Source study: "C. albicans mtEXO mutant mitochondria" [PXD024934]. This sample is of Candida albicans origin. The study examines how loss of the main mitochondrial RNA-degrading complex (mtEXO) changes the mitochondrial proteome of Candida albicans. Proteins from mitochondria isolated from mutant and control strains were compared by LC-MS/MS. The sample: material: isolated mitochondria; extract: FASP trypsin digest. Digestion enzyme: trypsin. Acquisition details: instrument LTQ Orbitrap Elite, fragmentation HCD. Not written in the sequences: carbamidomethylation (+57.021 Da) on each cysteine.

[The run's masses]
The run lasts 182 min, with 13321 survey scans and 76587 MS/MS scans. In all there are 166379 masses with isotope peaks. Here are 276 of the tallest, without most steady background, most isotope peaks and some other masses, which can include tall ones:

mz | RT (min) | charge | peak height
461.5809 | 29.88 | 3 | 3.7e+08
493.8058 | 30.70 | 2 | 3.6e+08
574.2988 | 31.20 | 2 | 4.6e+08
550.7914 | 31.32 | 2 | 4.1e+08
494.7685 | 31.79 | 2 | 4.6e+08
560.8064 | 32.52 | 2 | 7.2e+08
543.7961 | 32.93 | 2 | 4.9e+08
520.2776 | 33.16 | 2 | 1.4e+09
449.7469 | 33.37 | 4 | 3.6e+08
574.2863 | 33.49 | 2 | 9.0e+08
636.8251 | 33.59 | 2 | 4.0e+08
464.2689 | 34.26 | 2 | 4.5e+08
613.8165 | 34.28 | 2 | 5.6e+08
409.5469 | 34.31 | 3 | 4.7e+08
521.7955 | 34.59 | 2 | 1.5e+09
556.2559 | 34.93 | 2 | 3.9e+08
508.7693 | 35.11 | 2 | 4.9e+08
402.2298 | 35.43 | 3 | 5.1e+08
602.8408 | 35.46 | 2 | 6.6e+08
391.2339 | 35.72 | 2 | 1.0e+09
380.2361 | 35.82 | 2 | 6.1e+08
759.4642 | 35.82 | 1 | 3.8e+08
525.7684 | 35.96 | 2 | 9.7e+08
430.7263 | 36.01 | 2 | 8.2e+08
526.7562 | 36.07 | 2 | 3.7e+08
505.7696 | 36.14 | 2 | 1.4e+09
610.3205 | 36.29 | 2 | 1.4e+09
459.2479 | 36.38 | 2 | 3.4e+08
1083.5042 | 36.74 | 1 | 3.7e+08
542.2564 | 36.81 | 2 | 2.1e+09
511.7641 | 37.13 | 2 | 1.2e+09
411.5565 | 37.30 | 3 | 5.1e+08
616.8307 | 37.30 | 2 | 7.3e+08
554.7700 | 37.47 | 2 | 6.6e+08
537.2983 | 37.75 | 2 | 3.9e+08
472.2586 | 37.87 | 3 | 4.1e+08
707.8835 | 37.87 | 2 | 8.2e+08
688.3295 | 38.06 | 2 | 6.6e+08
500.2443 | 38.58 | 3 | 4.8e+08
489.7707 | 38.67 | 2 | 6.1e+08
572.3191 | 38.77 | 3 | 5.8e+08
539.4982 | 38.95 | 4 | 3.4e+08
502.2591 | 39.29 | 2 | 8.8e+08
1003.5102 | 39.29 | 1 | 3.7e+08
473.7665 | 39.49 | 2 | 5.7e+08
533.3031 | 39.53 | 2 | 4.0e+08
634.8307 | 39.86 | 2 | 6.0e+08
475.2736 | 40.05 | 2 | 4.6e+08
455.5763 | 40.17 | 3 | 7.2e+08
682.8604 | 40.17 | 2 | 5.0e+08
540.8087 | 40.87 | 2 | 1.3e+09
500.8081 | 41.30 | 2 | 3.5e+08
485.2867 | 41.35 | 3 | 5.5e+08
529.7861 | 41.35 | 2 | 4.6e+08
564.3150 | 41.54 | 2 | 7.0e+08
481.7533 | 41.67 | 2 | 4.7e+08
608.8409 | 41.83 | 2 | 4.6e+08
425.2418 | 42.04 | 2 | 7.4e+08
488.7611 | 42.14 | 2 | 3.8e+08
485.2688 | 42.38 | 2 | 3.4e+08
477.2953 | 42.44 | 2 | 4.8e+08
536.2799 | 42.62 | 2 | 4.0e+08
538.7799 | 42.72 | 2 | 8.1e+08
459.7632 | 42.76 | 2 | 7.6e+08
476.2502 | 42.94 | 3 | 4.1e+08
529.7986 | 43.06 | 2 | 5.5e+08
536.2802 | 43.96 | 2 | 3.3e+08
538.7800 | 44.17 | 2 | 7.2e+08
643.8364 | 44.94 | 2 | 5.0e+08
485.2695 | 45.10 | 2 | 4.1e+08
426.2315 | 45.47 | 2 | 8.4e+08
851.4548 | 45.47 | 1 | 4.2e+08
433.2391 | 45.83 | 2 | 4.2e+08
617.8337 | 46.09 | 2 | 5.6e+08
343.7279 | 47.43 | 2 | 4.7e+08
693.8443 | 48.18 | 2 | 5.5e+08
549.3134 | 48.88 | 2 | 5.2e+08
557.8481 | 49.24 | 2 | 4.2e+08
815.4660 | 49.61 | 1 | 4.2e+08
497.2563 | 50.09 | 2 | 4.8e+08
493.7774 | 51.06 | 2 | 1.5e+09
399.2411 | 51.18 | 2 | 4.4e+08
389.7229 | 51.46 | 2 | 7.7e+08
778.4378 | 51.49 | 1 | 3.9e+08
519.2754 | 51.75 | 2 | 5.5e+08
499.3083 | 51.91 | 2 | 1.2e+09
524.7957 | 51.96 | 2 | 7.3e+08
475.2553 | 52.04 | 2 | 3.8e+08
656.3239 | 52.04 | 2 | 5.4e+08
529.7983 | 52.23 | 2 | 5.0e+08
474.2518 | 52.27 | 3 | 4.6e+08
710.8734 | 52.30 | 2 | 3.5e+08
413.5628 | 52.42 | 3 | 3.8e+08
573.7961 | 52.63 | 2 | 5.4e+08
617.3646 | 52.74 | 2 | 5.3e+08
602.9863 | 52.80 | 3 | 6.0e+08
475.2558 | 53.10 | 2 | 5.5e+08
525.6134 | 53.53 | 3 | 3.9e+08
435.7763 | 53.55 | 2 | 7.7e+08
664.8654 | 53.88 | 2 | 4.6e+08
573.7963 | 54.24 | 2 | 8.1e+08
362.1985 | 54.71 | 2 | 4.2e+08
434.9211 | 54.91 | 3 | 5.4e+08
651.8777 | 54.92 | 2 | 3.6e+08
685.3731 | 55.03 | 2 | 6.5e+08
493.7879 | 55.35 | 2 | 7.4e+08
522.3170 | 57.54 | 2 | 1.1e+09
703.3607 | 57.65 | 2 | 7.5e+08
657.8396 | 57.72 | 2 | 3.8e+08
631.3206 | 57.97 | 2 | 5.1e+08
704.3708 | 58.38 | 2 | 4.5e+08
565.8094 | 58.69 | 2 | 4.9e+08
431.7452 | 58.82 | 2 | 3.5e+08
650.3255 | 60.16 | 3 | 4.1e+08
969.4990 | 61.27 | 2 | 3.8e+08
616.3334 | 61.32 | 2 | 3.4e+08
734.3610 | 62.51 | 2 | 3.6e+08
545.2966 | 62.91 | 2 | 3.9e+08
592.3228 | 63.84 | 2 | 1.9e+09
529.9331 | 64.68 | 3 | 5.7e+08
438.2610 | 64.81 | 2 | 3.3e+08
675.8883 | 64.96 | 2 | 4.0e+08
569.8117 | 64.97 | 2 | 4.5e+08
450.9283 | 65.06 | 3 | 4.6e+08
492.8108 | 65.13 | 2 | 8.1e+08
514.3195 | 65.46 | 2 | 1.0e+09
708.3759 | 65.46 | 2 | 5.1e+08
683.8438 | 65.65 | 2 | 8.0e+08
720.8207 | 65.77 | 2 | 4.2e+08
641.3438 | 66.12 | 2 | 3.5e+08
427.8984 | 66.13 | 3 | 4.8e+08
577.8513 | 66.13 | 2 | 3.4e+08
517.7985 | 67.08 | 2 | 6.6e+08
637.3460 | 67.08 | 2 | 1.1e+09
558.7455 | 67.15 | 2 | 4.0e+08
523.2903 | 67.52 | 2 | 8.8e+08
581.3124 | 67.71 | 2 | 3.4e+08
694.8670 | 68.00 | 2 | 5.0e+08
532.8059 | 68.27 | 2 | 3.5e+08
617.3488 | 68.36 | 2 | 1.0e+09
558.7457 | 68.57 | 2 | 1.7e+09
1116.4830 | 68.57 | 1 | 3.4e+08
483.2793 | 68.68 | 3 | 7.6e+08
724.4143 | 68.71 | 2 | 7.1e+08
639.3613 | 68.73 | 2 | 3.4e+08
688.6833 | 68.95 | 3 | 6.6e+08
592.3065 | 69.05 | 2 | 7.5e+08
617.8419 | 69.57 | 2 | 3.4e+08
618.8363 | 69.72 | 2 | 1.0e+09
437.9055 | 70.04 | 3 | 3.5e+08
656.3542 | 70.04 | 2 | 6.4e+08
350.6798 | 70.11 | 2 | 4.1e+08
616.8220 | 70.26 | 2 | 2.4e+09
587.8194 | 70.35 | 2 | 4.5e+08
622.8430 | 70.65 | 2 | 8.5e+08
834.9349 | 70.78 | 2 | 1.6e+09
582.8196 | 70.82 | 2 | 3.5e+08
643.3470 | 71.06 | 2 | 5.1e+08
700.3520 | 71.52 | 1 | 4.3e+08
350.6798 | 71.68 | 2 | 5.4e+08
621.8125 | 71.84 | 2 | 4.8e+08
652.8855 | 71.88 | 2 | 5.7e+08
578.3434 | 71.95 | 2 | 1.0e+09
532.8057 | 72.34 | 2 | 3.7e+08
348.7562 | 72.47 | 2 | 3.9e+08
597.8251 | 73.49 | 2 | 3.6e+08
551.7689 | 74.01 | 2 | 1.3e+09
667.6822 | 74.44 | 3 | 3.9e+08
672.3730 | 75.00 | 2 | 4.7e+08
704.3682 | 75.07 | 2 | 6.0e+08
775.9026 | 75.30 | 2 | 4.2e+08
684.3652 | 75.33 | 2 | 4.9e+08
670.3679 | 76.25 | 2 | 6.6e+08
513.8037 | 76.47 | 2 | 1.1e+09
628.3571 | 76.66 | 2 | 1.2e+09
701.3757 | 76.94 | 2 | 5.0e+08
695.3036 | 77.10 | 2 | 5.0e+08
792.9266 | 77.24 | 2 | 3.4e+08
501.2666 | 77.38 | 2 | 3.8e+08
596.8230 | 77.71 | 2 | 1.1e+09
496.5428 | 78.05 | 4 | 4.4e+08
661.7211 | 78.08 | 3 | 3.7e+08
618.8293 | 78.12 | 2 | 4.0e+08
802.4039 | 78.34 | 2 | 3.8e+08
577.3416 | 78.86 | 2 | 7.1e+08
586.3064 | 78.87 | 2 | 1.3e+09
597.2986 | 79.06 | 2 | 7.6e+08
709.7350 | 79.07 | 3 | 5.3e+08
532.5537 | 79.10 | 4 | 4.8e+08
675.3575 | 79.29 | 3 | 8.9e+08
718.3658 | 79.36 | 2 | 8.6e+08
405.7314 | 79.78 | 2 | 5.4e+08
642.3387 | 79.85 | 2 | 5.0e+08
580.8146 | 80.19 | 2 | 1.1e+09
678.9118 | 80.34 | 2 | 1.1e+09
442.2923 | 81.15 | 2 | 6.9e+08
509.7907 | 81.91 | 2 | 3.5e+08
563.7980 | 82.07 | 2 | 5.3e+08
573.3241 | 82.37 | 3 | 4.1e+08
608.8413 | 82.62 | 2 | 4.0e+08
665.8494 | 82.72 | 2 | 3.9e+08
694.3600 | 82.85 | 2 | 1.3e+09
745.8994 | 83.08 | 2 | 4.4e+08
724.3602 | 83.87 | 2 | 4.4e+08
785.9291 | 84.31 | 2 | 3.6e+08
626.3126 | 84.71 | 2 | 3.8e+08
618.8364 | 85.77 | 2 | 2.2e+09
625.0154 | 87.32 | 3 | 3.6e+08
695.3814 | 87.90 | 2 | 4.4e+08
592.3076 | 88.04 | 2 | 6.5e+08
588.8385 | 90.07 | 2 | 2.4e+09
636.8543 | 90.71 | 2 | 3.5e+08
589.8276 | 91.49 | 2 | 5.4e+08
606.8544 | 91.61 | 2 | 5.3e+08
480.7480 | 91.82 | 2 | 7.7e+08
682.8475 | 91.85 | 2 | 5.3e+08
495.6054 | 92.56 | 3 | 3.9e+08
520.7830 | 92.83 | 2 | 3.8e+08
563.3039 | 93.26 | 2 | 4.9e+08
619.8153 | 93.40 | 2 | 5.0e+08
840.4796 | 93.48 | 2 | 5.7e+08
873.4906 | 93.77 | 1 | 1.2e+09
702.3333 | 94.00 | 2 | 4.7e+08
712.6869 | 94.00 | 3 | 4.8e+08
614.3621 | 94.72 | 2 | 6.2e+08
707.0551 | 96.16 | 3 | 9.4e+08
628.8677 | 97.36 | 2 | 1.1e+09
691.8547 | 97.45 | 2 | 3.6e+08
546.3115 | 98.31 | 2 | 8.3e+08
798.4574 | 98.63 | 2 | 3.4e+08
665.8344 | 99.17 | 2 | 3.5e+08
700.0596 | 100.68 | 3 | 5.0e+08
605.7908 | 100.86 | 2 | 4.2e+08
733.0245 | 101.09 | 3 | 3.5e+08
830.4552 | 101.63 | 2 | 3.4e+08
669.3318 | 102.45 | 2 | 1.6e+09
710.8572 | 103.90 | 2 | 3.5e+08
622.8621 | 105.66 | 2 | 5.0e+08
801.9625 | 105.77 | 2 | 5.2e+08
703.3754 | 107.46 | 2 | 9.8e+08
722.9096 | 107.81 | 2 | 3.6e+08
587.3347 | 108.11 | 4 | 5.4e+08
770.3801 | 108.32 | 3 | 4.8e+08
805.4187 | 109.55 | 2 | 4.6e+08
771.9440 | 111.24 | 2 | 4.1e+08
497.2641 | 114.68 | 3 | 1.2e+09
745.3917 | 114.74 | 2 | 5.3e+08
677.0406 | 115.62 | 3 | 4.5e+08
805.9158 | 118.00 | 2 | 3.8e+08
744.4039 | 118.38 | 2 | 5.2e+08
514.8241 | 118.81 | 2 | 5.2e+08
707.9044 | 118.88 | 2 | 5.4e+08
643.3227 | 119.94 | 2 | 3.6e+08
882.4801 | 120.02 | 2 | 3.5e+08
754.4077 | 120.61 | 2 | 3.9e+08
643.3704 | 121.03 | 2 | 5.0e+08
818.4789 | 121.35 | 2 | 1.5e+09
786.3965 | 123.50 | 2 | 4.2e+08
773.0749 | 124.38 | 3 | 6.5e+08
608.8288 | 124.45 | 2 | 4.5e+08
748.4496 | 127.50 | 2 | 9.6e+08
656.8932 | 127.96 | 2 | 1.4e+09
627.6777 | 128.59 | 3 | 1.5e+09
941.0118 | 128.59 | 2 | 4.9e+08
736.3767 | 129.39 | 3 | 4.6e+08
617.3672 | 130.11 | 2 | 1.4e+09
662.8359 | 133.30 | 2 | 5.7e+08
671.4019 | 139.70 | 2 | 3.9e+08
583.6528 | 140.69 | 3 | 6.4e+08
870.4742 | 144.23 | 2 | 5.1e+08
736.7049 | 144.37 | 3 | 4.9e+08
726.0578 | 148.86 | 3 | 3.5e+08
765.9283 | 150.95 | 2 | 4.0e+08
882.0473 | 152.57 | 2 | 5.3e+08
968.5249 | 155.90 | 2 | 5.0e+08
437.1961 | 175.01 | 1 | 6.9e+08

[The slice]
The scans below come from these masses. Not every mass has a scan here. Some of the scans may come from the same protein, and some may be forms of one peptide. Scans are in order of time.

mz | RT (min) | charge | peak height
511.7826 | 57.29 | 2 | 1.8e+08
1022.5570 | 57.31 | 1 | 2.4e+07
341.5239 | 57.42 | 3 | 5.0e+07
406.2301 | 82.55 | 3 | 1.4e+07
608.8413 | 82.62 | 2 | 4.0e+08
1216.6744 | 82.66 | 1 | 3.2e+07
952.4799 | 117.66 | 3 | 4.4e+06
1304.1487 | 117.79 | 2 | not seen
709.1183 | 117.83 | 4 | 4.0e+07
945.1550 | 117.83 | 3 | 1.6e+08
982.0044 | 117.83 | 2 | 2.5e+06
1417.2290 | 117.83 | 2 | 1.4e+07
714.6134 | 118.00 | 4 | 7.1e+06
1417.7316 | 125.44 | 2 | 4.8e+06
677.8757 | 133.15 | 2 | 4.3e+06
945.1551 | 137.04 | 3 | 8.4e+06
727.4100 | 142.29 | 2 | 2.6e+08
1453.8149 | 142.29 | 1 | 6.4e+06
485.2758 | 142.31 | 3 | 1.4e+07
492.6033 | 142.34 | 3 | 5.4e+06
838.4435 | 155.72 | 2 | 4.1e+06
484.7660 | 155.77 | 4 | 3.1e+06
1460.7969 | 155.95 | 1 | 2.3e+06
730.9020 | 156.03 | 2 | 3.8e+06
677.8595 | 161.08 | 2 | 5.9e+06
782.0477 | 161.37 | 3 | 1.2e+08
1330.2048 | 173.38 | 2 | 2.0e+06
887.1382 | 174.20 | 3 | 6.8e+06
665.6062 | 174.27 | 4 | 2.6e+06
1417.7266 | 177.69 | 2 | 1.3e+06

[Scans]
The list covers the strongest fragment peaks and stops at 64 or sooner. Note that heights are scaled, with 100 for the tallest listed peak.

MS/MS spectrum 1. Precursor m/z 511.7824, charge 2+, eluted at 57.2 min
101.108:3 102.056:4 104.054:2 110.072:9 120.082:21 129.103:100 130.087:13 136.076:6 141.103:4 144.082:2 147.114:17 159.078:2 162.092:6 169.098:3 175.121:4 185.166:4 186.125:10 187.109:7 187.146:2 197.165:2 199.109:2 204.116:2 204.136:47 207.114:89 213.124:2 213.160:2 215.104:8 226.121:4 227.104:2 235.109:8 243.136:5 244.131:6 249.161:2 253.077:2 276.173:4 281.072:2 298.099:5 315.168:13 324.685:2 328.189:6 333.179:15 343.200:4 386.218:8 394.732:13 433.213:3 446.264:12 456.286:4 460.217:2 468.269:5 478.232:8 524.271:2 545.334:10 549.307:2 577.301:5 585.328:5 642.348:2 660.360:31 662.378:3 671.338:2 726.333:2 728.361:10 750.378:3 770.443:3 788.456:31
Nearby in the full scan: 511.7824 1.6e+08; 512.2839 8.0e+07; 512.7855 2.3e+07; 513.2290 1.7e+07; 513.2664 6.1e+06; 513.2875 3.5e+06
Peak annotations:
129.103 y1-18
207.114 a2
204.136 y2
788.456 y7
660.360 y6
120.082 F immonium
147.114 y1
333.179 y3
394.732 y7^2+
130.087 y1-17
315.168 y3-18
446.264 y4
186.125 y2-18
545.334 y5
386.218 y7-17^2+
215.104 internal DV
478.232 b4
235.109 b2
187.109 y2-17
244.131 internal KD
328.189 internal DVL
468.269 y8^2+
577.301 b5
243.136 internal LE
456.286 internal KDVL
276.173 internal FK
102.056 E immonium
343.200 internal KDV
185.166 internal VL-28
101.108 K immonium
770.443 y7-18
642.348 y6-18
213.160 internal VL
549.307 a5
Sequence: SFKDVLEGK (0.99)
Source protein: ATP synthase subunit beta (ATP2, A0A1D8PKZ9)

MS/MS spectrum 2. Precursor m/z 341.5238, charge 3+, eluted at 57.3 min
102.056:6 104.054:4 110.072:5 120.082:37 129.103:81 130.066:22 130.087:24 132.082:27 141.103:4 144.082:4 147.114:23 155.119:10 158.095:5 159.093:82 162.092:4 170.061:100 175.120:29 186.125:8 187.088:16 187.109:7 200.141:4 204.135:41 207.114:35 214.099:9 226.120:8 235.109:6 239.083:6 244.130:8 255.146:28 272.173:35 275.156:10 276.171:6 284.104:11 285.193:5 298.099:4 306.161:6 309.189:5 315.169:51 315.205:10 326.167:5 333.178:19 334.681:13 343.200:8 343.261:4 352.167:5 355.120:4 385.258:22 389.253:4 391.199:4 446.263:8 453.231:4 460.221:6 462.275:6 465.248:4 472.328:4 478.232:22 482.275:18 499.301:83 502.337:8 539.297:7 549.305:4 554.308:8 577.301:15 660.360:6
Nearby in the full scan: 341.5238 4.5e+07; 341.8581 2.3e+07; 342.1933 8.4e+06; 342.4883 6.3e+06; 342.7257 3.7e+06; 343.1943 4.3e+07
Same neutral mass as scan 1, at another charge and at about the same time. Recurring here: scan 1's b2, b4, b5, y1, y2, y3, y4 and y6.
Peak annotations:
129.103 y1-18
315.169 y3-18
204.135 y2
120.082 F immonium
207.114 a2
130.087 y1-17
147.114 y1
478.232 b4
333.178 y3
577.301 b5
186.125 y2-18
446.263 y4
343.200 internal KDV
187.109 y2-17
460.221 b4-18
235.109 b2
660.360 y6
102.056 E immonium
549.305 a5
391.199 internal FKD
Sequence: SFKDVLEGK (0.99)
Source protein: ATP synthase subunit beta (ATP2, A0A1D8PKZ9)

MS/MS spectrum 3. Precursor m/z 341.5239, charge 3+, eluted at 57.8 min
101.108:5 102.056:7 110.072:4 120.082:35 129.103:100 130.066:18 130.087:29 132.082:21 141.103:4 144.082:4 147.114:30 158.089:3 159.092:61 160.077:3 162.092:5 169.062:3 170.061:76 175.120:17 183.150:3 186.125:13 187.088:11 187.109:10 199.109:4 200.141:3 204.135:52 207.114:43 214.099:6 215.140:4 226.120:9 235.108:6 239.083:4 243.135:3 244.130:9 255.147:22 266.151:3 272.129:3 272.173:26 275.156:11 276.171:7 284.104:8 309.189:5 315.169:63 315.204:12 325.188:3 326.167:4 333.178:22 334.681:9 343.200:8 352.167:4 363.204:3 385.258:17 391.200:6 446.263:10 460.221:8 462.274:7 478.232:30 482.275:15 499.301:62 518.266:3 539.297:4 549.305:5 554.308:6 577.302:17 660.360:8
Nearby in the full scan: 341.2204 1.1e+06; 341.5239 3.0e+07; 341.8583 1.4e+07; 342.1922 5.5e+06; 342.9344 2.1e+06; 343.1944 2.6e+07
The same precursor as scan 2. Recurring here: that scan's b2, b4, b5, y1, y2, y3, y4 and y6.
Peak annotations:
129.103 y1-18
315.169 y3-18
204.135 y2
207.114 a2
120.082 F immonium
478.232 b4
147.114 y1
130.087 y1-17
333.178 y3
577.302 b5
186.125 y2-18
187.109 y2-17
446.263 y4
343.200 internal KDV
660.360 y6
460.221 b4-18
102.056 E immonium
391.200 internal FKD
235.108 b2
549.305 a5
101.108 K immonium
158.089 y3-18^2+
363.204 b3
Sequence: SFKDVLEGK (0.99)
Source protein: ATP synthase subunit beta (ATP2, A0A1D8PKZ9)

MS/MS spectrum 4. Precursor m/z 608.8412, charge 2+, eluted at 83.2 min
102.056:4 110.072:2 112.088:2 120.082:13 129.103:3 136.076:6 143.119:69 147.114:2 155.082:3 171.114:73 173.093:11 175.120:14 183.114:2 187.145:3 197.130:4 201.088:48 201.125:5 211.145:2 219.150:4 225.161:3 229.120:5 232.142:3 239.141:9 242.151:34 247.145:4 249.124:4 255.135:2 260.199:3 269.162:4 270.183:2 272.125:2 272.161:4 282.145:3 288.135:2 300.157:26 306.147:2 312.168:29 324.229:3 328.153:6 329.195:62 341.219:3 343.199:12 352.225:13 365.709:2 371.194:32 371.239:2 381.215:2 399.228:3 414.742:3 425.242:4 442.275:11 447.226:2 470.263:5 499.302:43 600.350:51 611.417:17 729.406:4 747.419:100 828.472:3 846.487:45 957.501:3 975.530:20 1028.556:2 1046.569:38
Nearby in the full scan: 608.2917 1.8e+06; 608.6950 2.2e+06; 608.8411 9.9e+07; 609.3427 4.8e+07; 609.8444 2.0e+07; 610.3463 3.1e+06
Peak annotations:
747.419 y7
171.114 b2
143.119 a2
329.195 y3
600.350 y6
201.088 internal AE
846.487 y8
499.302 y5
1046.569 y10
242.151 b3
371.194 b4
312.168 y3-17
300.157 internal VAE
975.530 y9
175.120 y1
120.082 F immonium
343.199 a4
173.093 internal AE-28
442.275 y4
201.125 internal EV-28
229.120 internal EV
470.263 b5
219.150 internal VF-28
249.124 internal FT
729.406 y7-18
272.161 internal TGI
102.056 E immonium
247.145 internal VF
155.082 internal PG
399.228 internal VAEV
414.742 y8-18^2+
282.145 internal VAE-18
232.142 y2
828.472 y8-18
211.145 internal IP
288.135 internal FTG-18
447.226 internal AEVF
112.088 R-17 immonium
1028.556 y10-18
306.147 internal FTG
Sequence: AVAEVFTGIPGR (0.99)
Source protein: ATP synthase subunit beta (ATP2, A0A1D8PKZ9)

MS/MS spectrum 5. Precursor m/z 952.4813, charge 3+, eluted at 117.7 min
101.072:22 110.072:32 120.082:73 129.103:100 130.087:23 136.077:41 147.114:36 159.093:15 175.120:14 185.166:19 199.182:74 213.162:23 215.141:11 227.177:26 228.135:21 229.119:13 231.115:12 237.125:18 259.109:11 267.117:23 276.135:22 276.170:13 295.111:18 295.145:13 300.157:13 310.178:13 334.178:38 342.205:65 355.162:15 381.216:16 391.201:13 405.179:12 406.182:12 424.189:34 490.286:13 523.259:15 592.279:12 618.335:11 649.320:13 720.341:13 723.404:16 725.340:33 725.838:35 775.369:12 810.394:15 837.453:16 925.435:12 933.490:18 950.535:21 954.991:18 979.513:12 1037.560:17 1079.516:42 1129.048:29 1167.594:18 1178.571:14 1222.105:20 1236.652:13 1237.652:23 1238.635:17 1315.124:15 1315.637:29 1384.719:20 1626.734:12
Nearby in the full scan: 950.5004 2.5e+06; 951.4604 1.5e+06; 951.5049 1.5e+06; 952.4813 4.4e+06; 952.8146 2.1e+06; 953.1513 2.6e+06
Peak annotations:
129.103 y1-18
199.182 a2
342.205 b3
1079.516 y19^2+
136.077 Y immonium
147.114 y1
725.838 b13^2+ iso1
725.340 b13^2+
110.072 H immonium
1129.048 y20^2+
227.177 b2
130.087 y1-17
101.072 Q immonium
1222.105 y22^2+
723.404 y6
381.216 y3
1315.124 y24^2+
810.394 b15^2+
1178.571 y21^2+
310.178 y2
1236.652 y11
300.157 internal LDA
979.513 y8
Sequence: LLDASVVGQEHYDVATGVQQTLQAYK with a sodium ion in place of a proton (+21.982 Da) (unlocalised) (0.90)
Source protein: ATP synthase subunit beta (ATP2, A0A1D8PKZ9)

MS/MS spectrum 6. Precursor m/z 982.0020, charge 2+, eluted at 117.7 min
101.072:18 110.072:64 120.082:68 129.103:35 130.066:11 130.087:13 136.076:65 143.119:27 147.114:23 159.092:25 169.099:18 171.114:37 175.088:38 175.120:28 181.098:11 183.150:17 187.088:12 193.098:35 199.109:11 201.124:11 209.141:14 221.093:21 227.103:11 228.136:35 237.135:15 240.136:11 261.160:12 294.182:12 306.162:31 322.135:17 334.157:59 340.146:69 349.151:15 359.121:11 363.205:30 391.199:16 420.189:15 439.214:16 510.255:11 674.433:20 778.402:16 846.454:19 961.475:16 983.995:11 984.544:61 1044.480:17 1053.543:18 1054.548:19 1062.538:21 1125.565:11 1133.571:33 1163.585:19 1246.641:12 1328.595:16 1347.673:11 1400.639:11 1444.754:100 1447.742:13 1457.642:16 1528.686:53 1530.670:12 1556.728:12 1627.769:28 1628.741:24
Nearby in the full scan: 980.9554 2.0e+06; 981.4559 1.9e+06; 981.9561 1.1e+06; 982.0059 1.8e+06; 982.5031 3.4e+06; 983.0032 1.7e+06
Peak annotations:
1444.754 y13
136.076 Y immonium
171.114 b2
228.136 b3
1133.571 y10
363.205 a4
175.120 y1
143.119 a2
1062.538 y9
846.454 y7
101.072 Q immonium
391.199 b4
961.475 y8
778.402 y14-17^2+
349.151 internal GYQ
1246.641 y11
Sequence: AVGYQPTLATDMGLLQER (0.99)
Source protein: ATP synthase subunit beta (ATP2, A0A1D8PKZ9)

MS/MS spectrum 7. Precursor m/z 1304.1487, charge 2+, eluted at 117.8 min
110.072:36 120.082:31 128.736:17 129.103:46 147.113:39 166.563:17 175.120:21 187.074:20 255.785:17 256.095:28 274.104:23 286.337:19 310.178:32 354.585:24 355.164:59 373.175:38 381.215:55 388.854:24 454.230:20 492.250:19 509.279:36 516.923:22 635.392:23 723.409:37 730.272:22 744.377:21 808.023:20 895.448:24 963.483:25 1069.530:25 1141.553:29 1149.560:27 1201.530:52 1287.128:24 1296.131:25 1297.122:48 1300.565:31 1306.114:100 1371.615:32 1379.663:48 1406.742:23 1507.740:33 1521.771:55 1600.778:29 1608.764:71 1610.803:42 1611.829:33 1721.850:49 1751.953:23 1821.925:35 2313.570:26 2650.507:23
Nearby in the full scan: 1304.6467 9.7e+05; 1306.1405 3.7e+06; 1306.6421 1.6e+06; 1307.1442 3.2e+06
Against scan 5, the neutral mass is about 248.14 Da lighter. The peaks in common include that scan's y1, y2, y3 and y6.
Peak annotations:
355.164 b4-18
1521.771 y14
381.215 y3
1201.530 b11
129.103 y1-18
147.113 y1
373.175 b4
723.409 y6
509.279 y4
110.072 H immonium
1821.925 y16
1371.615 b13
310.178 y2
1300.565 b12
256.095 b3-18
1149.560 b22^2+
274.104 b3
1406.742 y13
454.230 b5-18
187.074 b2
492.250 y4-17
Sequence: DASVVGQEHYDVATGVQQTLQAYK (0.99)
Source protein: ATP synthase subunit beta (ATP2, A0A1D8PKZ9)

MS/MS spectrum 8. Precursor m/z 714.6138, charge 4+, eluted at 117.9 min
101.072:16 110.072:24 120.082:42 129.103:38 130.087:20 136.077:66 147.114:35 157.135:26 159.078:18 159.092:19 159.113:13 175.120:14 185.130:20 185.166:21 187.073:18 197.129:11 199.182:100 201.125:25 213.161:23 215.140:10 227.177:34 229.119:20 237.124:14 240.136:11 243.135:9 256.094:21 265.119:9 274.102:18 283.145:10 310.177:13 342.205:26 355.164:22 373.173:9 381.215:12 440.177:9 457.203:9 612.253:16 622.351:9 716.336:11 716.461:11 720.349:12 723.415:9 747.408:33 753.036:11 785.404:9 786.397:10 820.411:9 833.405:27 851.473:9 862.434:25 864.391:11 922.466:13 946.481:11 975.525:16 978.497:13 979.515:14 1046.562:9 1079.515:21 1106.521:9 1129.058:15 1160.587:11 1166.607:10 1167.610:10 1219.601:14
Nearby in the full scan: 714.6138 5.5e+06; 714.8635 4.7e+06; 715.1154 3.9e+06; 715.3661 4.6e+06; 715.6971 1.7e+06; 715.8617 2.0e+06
Peak annotations:
199.182 a2
136.077 Y immonium
129.103 y1-18
147.114 y1
227.177 b2
342.205 b3
110.072 H immonium
1079.515 y19^2+
130.087 y1-17
101.072 Q immonium
1129.058 y20^2+
979.515 y8
310.177 y2
922.466 y16^2+
381.215 y3
716.336 b13-18^2+
753.036 y20^3+
373.173 internal DASV
851.473 y7
622.351 y5
723.415 y6
Sequence: LLDASVVGQEHYDVATGVQQTLQAYK with a sodium ion in place of a proton (+21.982 Da); the site is not settled (0.40); alternatively none of these (0.60)
Source protein: ATP synthase subunit beta (ATP2, A0A1D8PKZ9), if the peptide is right

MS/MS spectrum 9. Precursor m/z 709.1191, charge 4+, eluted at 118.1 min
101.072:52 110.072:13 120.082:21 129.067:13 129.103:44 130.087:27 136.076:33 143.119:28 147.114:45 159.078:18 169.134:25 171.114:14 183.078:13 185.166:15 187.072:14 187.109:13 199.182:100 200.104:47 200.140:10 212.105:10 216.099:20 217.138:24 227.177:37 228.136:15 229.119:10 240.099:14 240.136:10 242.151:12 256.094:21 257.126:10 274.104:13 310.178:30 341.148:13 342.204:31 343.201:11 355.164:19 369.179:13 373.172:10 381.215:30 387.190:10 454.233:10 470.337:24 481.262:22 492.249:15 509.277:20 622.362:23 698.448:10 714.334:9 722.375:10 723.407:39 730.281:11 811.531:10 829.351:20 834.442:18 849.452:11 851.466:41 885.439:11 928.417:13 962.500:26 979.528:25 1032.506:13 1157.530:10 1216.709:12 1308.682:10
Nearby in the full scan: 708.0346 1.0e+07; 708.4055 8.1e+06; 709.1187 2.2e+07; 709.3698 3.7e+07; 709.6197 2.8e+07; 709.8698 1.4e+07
Compared with scan 5, the neutral mass is about 21.97 Da lighter. Recurring here: that scan's b2, b3, y1, y2, y3, y6 and y8.
Peak annotations:
199.182 a2
101.072 Q immonium
200.104 internal QA
147.114 y1
129.103 y1-18
851.466 y7
723.407 y6
227.177 b2
136.076 Y immonium
342.204 b3
381.215 y3
310.178 y2
143.119 internal VA-28
130.087 y1-17
962.500 y8-17
979.528 y8
622.362 y5
481.262 y8-18^2+
256.094 internal DAS-18
509.277 y4
159.078 internal AS
834.442 y7-17
228.136 internal VQ
492.249 y4-17
187.072 internal DA
171.114 internal VA
274.104 internal DAS
187.109 internal SV
110.072 H immonium
242.151 internal LQ
343.201 internal QTL
387.190 internal LDAS
229.119 internal LD
257.126 internal QQ
200.140 internal VQ-28
373.172 internal DASV
Sequence: LLDASVVGQEHYDVATGVQQTLQAYK (0.90)
Source protein: ATP synthase subunit beta (ATP2, A0A1D8PKZ9)

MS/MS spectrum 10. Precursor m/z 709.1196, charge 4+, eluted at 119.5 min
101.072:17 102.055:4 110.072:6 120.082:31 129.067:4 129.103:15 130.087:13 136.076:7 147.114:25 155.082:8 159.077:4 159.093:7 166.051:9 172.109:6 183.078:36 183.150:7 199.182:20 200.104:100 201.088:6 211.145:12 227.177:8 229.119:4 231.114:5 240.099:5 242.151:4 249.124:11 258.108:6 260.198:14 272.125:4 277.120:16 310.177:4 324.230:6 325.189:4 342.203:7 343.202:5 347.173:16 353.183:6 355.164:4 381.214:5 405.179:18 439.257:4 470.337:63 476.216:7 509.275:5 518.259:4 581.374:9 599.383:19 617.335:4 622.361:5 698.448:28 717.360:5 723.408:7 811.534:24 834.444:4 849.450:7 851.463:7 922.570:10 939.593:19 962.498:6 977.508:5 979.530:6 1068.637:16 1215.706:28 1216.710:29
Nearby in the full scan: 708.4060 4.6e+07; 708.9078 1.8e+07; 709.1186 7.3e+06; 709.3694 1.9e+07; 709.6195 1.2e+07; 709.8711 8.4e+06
Same precursor as scan 9. Recurring here: that scan's y1, y2, y3, y4, y5, y6, y7 and y8.
Peak annotations:
147.114 y1
199.182 a2
101.072 Q immonium
129.103 y1-18
130.087 y1-17
227.177 b2
342.203 b3
851.463 y7
136.076 Y immonium
723.408 y6
110.072 H immonium
962.498 y8-17
979.530 y8
381.214 y3
622.361 y5
509.275 y4
834.444 y7-17
310.177 y2
102.055 E immonium
Sequence: LLDASVVGQEHYDVATGVQQTLQAYK (0.90)
Source protein: ATP synthase subunit beta (ATP2, A0A1D8PKZ9)
Looks chimeric with: AQFEQLVEPLIK [z=2] - b2 200.104, y2 260.198, b3 347.173, y4 470.337, b4 476.216, y5 599.383, y6 698.448, b6 717.360, y7 811.534, y8 939.593, y9 1068.637, y10 1215.706

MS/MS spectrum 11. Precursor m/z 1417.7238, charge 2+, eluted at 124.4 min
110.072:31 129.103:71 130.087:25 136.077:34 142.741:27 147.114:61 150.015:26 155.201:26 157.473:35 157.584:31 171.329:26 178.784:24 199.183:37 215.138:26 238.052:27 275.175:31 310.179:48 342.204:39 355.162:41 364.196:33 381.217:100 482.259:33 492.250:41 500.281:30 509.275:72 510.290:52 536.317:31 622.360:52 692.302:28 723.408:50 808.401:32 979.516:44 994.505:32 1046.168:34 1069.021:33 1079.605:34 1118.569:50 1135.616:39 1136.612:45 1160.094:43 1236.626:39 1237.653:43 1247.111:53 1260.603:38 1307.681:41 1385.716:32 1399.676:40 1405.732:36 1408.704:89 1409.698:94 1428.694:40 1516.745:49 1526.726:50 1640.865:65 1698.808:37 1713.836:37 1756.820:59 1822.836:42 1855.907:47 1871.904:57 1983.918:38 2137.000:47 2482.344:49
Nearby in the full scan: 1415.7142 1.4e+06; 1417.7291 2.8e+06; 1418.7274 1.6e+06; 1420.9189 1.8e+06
Relative to scan 10, the neutral mass is about 0.98 Da heavier. Recurring here: that scan's b3, y1, y2, y3, y4, y5, y6 and y8.
Peak annotations:
381.217 y3
1408.704 precursor-18^2+
509.275 y4
129.103 y1-18
147.114 y1
1756.820 b17
1247.111 y23^2+
622.360 y5
723.408 y6
1118.569 y20^2+
310.179 y2
1855.907 b18
2137.000 y19
1136.612 y10 iso1
979.516 y8
492.250 y4-17
1307.681 y12
1428.694 b13
342.204 b3
1135.616 y10
199.183 a2
136.077 Y immonium
1069.021 y19^2+
482.259 b5-18
364.196 y3-17
110.072 H immonium
500.281 b5
215.138 internal TL
130.087 y1-17
Sequence: LLDASVVGQ(+0.98)EHYDVATGVQQTLQAYK (0.90)
Source protein: ATP synthase subunit beta (ATP2, A0A1D8PKZ9)

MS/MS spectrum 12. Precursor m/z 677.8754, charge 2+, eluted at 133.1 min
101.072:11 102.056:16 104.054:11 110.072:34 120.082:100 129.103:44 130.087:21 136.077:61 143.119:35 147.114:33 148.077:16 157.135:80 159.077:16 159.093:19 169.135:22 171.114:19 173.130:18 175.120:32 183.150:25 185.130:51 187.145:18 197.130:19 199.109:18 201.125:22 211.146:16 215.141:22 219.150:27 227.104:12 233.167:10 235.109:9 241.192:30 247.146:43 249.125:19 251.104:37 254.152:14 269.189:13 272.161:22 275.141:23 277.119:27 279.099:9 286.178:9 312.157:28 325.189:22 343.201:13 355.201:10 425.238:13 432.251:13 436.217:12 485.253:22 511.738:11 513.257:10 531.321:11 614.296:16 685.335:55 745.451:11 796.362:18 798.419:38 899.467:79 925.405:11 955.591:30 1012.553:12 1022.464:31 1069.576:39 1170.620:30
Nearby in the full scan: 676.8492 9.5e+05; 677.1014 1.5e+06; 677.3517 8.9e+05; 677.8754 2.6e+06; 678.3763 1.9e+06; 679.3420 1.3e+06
Peak annotations:
120.082 F immonium
157.135 a2
899.467 y7
136.077 Y immonium
685.335 y5
185.130 b2
1069.576 y9
798.419 y6
143.119 internal GL-28
175.120 y1
1170.620 y10
272.161 internal LTG
485.253 y3
215.141 internal LT
325.189 b4-18
171.114 internal GL
197.130 internal LT-18
187.145 internal LT-28
102.056 E immonium
614.296 y4
159.077 internal TG
254.152 internal LTG-18
343.201 b4
1012.553 y8
286.178 b3
Sequence: ALTGLTIAEYFR (0.99)
Source protein: ATP synthase subunit beta (ATP2, A0A1D8PKZ9)

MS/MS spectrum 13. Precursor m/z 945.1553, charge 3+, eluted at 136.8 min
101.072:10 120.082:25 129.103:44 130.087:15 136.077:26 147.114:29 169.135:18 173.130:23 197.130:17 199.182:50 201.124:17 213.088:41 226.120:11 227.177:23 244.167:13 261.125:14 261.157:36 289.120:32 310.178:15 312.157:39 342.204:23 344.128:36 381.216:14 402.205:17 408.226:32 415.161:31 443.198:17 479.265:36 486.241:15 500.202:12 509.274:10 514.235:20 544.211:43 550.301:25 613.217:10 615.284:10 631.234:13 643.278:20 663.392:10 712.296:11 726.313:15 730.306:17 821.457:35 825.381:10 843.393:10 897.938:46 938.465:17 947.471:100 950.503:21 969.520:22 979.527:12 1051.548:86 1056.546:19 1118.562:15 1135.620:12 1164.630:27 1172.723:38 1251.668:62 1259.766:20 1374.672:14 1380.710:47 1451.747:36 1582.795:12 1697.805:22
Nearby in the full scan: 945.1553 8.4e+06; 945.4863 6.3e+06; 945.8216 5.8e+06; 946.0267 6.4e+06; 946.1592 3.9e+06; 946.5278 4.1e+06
Same neutral mass as scan 9, at another charge, but 19 min later. The peaks in common include scan 9's b2, b3, y1, y2, y3, y4 and y8.
Peak annotations:
199.182 a2
129.103 y1-18
147.114 y1
136.077 Y immonium
227.177 b2
342.204 b3
130.087 y1-17
310.178 y2
381.216 y3
979.527 y8
1135.620 y10
101.072 Q immonium
509.274 y4
Sequence: LLDASVVGQEHYDVATGVQQTLQAYK (0.90)
Source protein: ATP synthase subunit beta (ATP2, A0A1D8PKZ9)

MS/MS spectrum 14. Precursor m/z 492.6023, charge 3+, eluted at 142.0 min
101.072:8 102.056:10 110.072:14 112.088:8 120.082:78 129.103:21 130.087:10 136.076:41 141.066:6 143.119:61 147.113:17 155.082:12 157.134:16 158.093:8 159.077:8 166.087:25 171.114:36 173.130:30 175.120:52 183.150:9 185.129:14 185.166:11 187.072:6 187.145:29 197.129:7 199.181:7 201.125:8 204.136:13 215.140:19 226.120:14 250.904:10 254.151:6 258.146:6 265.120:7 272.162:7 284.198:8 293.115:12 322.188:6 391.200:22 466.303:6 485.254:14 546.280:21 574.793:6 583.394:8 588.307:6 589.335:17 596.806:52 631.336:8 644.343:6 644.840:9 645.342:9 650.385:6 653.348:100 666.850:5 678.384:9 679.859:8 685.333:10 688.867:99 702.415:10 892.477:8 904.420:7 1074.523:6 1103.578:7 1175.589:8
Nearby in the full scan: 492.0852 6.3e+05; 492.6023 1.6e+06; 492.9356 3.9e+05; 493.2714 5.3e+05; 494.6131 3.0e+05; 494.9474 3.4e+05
Peak annotations: -
Sequence: unassigned

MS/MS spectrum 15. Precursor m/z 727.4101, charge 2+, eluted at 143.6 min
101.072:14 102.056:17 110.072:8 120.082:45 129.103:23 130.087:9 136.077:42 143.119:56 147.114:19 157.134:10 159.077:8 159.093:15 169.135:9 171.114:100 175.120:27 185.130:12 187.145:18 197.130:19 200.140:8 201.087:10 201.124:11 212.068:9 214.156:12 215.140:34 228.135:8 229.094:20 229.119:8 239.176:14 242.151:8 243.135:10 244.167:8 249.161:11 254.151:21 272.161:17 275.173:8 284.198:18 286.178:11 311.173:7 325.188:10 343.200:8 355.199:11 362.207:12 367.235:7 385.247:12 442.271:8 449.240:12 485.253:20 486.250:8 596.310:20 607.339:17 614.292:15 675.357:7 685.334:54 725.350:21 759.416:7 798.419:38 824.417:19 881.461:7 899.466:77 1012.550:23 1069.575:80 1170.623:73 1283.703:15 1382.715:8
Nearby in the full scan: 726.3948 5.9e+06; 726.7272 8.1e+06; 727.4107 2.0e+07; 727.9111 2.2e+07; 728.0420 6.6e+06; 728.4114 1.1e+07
Relative to scan 12, the neutral mass is about 99.07 Da heavier. Shared peaks include that scan's y3, y4, y5, y6, y7, y8, y9 and y10. Shifted by that mass: that scan's b2 to 284.198 (b3 here), b3 to 385.247 (b4 here), b4 to 442.271 (b5 here).
Peak annotations:
171.114 b2
1069.575 y9
899.466 y7
1170.623 y10
143.119 a2
685.334 y5
120.082 F immonium
136.077 Y immonium
798.419 y6
215.140 internal LT
175.120 y1
1012.550 y8
254.151 internal LTG-18
485.253 y3
197.130 internal LT-18
284.198 b3
187.145 internal LT-28
272.161 internal LTG
102.056 E immonium
1283.703 y11
614.292 y4
385.247 b4
185.130 internal AL
286.178 internal ALT
157.134 internal AL-28
201.087 internal AE
343.200 internal ALTG
442.271 b5
159.077 internal TG
367.235 b4-18
881.461 y7-18
Sequence: VALTGLTIAEYFR (0.99)
Source protein: ATP synthase subunit beta (ATP2, A0A1D8PKZ9)

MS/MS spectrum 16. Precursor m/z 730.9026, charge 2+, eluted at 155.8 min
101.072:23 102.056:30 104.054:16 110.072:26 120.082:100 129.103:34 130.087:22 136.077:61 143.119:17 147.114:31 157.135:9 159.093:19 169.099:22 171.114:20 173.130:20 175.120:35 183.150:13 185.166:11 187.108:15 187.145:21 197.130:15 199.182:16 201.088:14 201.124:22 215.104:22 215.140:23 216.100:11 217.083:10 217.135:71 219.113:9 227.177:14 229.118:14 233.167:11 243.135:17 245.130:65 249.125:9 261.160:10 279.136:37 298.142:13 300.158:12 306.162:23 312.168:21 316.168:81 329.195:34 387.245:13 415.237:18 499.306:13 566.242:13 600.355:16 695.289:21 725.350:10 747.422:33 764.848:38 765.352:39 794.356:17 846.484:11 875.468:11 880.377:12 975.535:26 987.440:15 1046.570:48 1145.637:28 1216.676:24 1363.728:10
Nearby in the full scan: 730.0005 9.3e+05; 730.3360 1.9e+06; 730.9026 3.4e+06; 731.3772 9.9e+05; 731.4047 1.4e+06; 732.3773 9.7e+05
Against scan 4, the neutral mass is about 244.12 Da heavier. The peaks in common include that scan's y1, y3, y5, y6, y7, y8, y9 and y10. Shifted by that mass: scan 4's b2 to 415.237 (b4 here).
Peak annotations:
120.082 F immonium
316.168 b3
217.135 a2
245.130 b2
1046.570 y10
175.120 y1
329.195 y3
747.422 y7
102.056 E immonium
1145.637 y11
975.535 y9
1216.676 y12
201.124 internal EV-28
312.168 y3-17
171.114 internal AV
415.237 b4
143.119 internal AV-28
600.355 y6
229.118 internal EV
201.088 internal AE
387.245 a4
499.306 y5
300.158 internal VAE
846.484 y8
1363.728 y13
219.113 internal FA
249.125 internal FT
Sequence: PFAVAEVFTGIPGR (0.99)
Source protein: ATP synthase subunit beta (ATP2, A0A1D8PKZ9)

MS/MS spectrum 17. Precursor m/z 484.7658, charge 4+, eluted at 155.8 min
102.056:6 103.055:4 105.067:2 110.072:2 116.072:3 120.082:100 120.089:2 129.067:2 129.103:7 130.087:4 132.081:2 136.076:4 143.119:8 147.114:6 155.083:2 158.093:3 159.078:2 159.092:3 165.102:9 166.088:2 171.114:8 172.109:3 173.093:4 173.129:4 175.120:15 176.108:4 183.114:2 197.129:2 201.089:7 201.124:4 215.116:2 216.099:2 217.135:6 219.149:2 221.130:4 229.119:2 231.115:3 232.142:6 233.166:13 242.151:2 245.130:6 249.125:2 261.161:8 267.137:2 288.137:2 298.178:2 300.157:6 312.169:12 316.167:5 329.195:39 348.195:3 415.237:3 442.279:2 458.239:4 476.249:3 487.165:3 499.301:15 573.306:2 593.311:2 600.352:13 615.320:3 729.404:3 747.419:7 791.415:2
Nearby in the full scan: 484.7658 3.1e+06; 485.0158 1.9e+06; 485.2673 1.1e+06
Relative to scan 16, this peptide measures about 475.24 Da heavier. The peaks in common include that scan's y1, y3, y5, y6 and y7. Shifted by that mass: that scan's b3 to 791.415 (b7 here).
Peak annotations:
120.082 F immonium
329.195 y3
175.120 y1
499.301 y5
233.166 a2
600.352 y6
312.169 y3-17
165.102 y3^2+
261.161 b2
143.119 internal AV-28
171.114 internal AV
201.089 internal AE
747.419 y7
102.056 E immonium
217.135 internal PF-28
232.142 y2
245.130 internal PF
300.157 internal VAE
316.167 internal PFA
201.124 internal LS
221.130 internal FT-28
458.239 b4-18
173.093 internal AE-28
173.129 internal LS-28
231.115 internal FT-18
476.249 b4
729.404 y7-18
415.237 y8-17^2+
158.093 y1-17
348.195 b3
615.320 internal PFAVAE
791.415 b7
155.083 internal PG
442.279 y4
183.114 internal LS-18
242.151 internal AVA
216.099 internal SQ
249.125 internal FT
159.078 internal TG
573.306 b5
215.116 y2-17
229.119 internal EV
Sequence: FLSQPFAVAEVFTGIPGR (0.99)
Source protein: ATP synthase subunit beta (ATP2, A0A1D8PKZ9)

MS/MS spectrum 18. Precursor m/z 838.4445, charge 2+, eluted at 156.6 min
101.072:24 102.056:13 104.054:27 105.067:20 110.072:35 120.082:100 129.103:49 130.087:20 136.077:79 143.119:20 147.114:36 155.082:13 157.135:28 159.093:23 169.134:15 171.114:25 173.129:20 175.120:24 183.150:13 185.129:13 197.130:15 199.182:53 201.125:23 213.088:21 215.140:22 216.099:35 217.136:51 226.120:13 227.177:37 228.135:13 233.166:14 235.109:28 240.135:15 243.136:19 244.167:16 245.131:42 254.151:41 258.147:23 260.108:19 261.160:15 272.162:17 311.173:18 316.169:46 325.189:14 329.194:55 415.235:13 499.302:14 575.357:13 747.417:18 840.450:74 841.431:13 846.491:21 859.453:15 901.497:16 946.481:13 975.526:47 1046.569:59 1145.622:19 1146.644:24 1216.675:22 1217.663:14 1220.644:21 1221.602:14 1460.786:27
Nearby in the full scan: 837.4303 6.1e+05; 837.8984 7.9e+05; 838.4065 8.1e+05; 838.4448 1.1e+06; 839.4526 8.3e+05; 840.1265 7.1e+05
Relative to scan 16, this peptide measures about 215.08 Da heavier. Shared peaks include that scan's y3, y5, y7, y8, y9, y10, y11 and y12.
Peak annotations:
120.082 F immonium
1046.569 y10
329.194 y3
975.526 y9
316.169 internal PFA
254.151 internal TGI-18
216.099 b2
1460.786 y14
101.072 Q immonium
175.120 y1
1216.675 y12
846.491 y8
1145.622 y11
747.417 y7
272.162 internal TGI
499.302 y5
325.189 internal GIPG
102.056 E immonium
415.235 y8-17^2+
Sequence: SQPFAVAEVFTGIPGR (0.99)
Source protein: ATP synthase subunit beta (ATP2, A0A1D8PKZ9)

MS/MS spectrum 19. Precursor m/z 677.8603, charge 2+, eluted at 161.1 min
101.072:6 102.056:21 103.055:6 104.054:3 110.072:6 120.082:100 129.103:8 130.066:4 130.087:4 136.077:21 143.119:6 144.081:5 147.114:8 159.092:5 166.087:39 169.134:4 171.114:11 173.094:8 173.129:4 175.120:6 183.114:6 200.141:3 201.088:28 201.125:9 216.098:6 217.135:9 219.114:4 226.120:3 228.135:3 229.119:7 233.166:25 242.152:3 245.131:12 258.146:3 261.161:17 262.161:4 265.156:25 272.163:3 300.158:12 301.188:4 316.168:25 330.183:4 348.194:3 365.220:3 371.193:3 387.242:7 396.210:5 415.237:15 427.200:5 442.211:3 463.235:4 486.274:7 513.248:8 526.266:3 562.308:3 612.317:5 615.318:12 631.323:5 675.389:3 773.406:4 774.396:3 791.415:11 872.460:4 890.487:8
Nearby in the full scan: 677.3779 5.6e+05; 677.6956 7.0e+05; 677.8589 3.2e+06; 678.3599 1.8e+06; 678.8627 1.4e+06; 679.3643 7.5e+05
Relative to scan 17, the neutral mass is about 581.33 Da lighter. Recurring here: scan 17's b2, b3 and b7. Shifted by that mass: scan 17's y7 to 166.087 (y1 here).
Peak annotations:
120.082 F immonium
166.087 y1
233.166 a2
265.156 y2
316.168 internal PFA
102.056 E immonium
261.161 b2
415.237 internal PFAV
615.318 internal PFAVAE
300.158 internal VAE
791.415 b7
890.487 b8
486.274 internal PFAVA
101.072 Q immonium
773.406 b7-18
330.183 b3-18
242.152 internal AVA
348.194 b3
371.193 internal AVAE
Sequence: FLSQPFAVAEVF (0.99)
Source protein: ATP synthase subunit beta (ATP2, A0A1D8PKZ9)

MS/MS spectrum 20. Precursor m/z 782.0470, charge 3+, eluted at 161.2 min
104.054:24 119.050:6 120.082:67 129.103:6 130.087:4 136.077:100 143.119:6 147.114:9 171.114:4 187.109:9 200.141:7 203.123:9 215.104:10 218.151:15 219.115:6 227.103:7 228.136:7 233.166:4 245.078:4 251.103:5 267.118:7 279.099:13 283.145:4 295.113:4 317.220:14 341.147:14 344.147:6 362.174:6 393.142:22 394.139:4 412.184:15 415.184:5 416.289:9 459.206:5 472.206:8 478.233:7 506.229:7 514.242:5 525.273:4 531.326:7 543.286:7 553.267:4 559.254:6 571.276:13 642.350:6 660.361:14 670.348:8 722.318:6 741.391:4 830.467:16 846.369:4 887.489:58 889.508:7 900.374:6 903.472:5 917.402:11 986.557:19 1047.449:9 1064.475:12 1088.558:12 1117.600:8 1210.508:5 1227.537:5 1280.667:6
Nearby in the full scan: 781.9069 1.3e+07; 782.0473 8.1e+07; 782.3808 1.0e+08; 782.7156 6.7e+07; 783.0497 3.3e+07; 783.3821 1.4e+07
Peak annotations:
136.077 Y immonium
120.082 F immonium
887.489 y9
104.054 M immonium
393.142 b3
986.557 y10
830.467 y8
218.151 y2
412.184 internal PENA
317.220 y3
341.147 internal PEN
660.361 y6
279.099 b2
1064.475 b9
917.402 b8
215.104 internal DV
416.289 y4
187.109 internal DV-28
147.114 y1
1047.449 b9-17
1117.600 y11
227.103 internal PE
478.233 a4
506.229 b4
200.141 y2-18
267.118 internal YM-28
228.136 internal NL
722.318 internal PENAFY
129.103 y1-18
559.254 internal PENAF
219.115 internal AF
1280.667 y12
900.374 b8-17
143.119 internal GI-28
642.350 y6-18
344.147 internal EDV
1210.508 b10-17
251.103 a2
1227.537 b10
415.184 internal GIED
171.114 internal GI
130.087 y1-17
846.369 b7
295.113 internal YM
245.078 internal ED
Sequence: YDNLPENAFYMVGGIEDVVAK (0.99)
Source protein: ATP synthase subunit beta (ATP2, A0A1D8PKZ9)

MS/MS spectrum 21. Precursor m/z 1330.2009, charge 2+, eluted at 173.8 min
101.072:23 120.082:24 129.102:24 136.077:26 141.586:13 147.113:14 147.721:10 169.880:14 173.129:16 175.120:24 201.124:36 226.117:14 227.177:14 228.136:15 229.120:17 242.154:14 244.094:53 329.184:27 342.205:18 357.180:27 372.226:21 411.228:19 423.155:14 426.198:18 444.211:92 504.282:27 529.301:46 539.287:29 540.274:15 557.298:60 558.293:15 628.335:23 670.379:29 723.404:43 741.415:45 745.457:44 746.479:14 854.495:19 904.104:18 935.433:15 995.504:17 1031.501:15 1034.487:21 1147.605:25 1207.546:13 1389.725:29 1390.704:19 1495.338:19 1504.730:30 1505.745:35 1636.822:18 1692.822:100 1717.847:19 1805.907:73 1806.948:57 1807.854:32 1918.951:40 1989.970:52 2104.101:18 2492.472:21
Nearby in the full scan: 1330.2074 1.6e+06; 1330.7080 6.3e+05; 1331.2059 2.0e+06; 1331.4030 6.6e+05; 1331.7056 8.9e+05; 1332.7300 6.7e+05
Peak annotations:
1692.822 y15
444.211 b4
1805.907 y16
557.298 b5
244.094 internal QD
529.301 a5
741.415 b7
745.457 y6
723.404 b7-18
1918.951 y17
201.124 b2
1505.745 y13 iso1
1504.730 y13
1389.725 y12
539.287 b5-18
670.379 b6
504.282 y4
357.180 internal LQD
329.184 b3
1147.605 y10
175.120 y1
101.072 Q immonium
854.495 b8
426.198 b4-18
342.205 internal DII
995.504 y18^2+
229.120 internal DI
173.129 a2
540.274 b5-17
227.177 internal II
Sequence: SLQDIIAILGMDELSEADKLTVER (0.99)
Source protein: ATP synthase subunit beta (ATP2, A0A1D8PKZ9)

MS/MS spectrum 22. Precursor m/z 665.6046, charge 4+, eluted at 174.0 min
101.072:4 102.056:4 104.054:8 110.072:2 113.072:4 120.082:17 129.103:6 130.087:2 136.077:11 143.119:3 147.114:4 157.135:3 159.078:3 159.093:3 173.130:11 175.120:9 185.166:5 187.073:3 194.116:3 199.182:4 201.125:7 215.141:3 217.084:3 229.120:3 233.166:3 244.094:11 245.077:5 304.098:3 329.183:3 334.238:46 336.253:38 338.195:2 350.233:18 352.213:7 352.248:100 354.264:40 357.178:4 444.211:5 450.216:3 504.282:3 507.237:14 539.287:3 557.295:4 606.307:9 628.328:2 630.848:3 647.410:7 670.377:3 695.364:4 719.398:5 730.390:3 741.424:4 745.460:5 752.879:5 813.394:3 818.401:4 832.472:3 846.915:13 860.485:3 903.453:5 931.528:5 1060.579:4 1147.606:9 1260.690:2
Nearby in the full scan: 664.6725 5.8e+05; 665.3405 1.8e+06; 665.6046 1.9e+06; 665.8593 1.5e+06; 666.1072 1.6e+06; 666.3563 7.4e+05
Same neutral mass as scan 21, at another charge and at about the same time. The peaks in common include that scan's b4, b5, b6, b7, y1, y4, y6 and y10.
Peak annotations:
846.915 y15^2+
173.130 a2
175.120 y1
1147.606 y10
104.054 M immonium
201.125 b2
931.528 y8
752.879 y13^2+
444.211 b4
903.453 y16^2+
745.460 y6
741.424 b7
101.072 Q immonium
557.295 b5
102.056 E immonium
695.364 y12^2+
1060.579 y9
357.178 internal LQD
818.401 y14^2+
630.848 y11^2+
860.485 y7
329.183 b3
539.287 b5-18
504.282 y4
670.377 b6
304.098 internal GMD
1260.690 y11
Sequence: SLQDIIAILGMDELSEADKLTVER (0.99)
Source protein: ATP synthase subunit beta (ATP2, A0A1D8PKZ9)

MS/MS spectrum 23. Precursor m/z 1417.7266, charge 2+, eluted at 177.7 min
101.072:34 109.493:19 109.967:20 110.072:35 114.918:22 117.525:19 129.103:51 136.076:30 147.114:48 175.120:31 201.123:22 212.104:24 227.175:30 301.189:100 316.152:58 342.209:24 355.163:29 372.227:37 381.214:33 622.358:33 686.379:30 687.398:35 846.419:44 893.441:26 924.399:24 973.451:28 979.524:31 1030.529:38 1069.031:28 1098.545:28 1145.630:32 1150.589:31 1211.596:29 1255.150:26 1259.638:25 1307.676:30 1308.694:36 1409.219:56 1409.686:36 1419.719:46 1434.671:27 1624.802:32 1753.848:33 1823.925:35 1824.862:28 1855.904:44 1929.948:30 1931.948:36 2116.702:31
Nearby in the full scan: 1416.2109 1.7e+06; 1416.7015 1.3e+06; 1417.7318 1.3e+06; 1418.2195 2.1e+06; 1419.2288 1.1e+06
The same precursor as scan 11, but 53 min later. The peaks in common include scan 11's b18, y1, y3, y5, y8, y12 and y19^2+.
Peak annotations:
1409.219 precursor-17^2+
129.103 y1-18
147.114 y1
1855.904 b18
110.072 H immonium
101.072 Q immonium
622.358 y5
381.214 y3
979.524 y8
1150.589 b11
1307.676 y12
227.175 b2
136.076 Y immonium
1211.596 y22^2+
1098.545 b21-17^2+
1069.031 y19^2+
Sequence: LLDASVVGQ(+0.98)EHYDVATGVQQTLQAYK (0.70); alternatively none of these (0.30)
Source protein: ATP synthase subunit beta (ATP2, A0A1D8PKZ9), if the peptide is right

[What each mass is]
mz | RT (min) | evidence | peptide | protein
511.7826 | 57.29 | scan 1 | SFKDVLEGK | ATP2
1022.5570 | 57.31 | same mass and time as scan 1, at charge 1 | SFKDVLEGK | ATP2
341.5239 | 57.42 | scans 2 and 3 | SFKDVLEGK | ATP2
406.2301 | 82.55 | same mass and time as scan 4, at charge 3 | AVAEVFTGIPGR | ATP2
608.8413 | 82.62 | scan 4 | AVAEVFTGIPGR | ATP2
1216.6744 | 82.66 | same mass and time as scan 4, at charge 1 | AVAEVFTGIPGR | ATP2
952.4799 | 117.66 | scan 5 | LLDASVVGQEHYDVATGVQQTLQAYK with a sodium ion in place of a proton (+21.982 Da); the site is not settled | ATP2
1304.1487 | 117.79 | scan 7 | DASVVGQEHYDVATGVQQTLQAYK | ATP2
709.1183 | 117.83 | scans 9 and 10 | LLDASVVGQEHYDVATGVQQTLQAYK | ATP2
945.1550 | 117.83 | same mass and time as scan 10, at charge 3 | LLDASVVGQEHYDVATGVQQTLQAYK | ATP2
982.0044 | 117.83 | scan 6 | AVGYQPTLATDMGLLQER | ATP2
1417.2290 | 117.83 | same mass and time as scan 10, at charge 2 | LLDASVVGQEHYDVATGVQQTLQAYK | ATP2
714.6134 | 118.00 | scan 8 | LLDASVVGQEHYDVATGVQQTLQAYK and a sodium ion in place of a proton (+21.982 Da), position not fixed by the fragments (only a guess) | ATP2, if the peptide is right
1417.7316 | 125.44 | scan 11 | LLDASVVGQ(+0.98)EHYDVATGVQQTLQAYK | ATP2
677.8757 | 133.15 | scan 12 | ALTGLTIAEYFR | ATP2
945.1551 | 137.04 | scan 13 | LLDASVVGQEHYDVATGVQQTLQAYK | ATP2
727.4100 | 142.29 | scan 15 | VALTGLTIAEYFR | ATP2
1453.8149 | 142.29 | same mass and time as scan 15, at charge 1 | VALTGLTIAEYFR | ATP2
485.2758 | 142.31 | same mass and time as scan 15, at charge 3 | VALTGLTIAEYFR | ATP2
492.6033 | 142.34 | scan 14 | unassigned | -
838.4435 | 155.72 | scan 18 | SQPFAVAEVFTGIPGR | ATP2
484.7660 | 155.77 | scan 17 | FLSQPFAVAEVFTGIPGR | ATP2
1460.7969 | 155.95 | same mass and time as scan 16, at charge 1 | PFAVAEVFTGIPGR | ATP2
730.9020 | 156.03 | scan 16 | PFAVAEVFTGIPGR | ATP2
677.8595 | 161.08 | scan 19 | FLSQPFAVAEVF | ATP2
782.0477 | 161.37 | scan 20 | YDNLPENAFYMVGGIEDVVAK | ATP2
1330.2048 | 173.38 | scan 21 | SLQDIIAILGMDELSEADKLTVER | ATP2
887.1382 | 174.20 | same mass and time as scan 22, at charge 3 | SLQDIIAILGMDELSEADKLTVER | ATP2
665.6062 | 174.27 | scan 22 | SLQDIIAILGMDELSEADKLTVER | ATP2
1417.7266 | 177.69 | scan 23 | LLDASVVGQ(+0.98)EHYDVATGVQQTLQAYK (uncertain) | ATP2, if the peptide is right

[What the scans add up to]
- Scans 1, 2, 3, 4, 5, 6, 7, 9, 10, 11, 12, 13, 15, 16, 17, 18, 19, 20, 21 and 22: 13 peptides of ATP synthase subunit beta (ATP2, A0A1D8PKZ9). These scans cover residues 258-270, 304-321, 383-432, 439-456 and 466-495 of its 504 residues. Scans 8 and 23 may belong here too.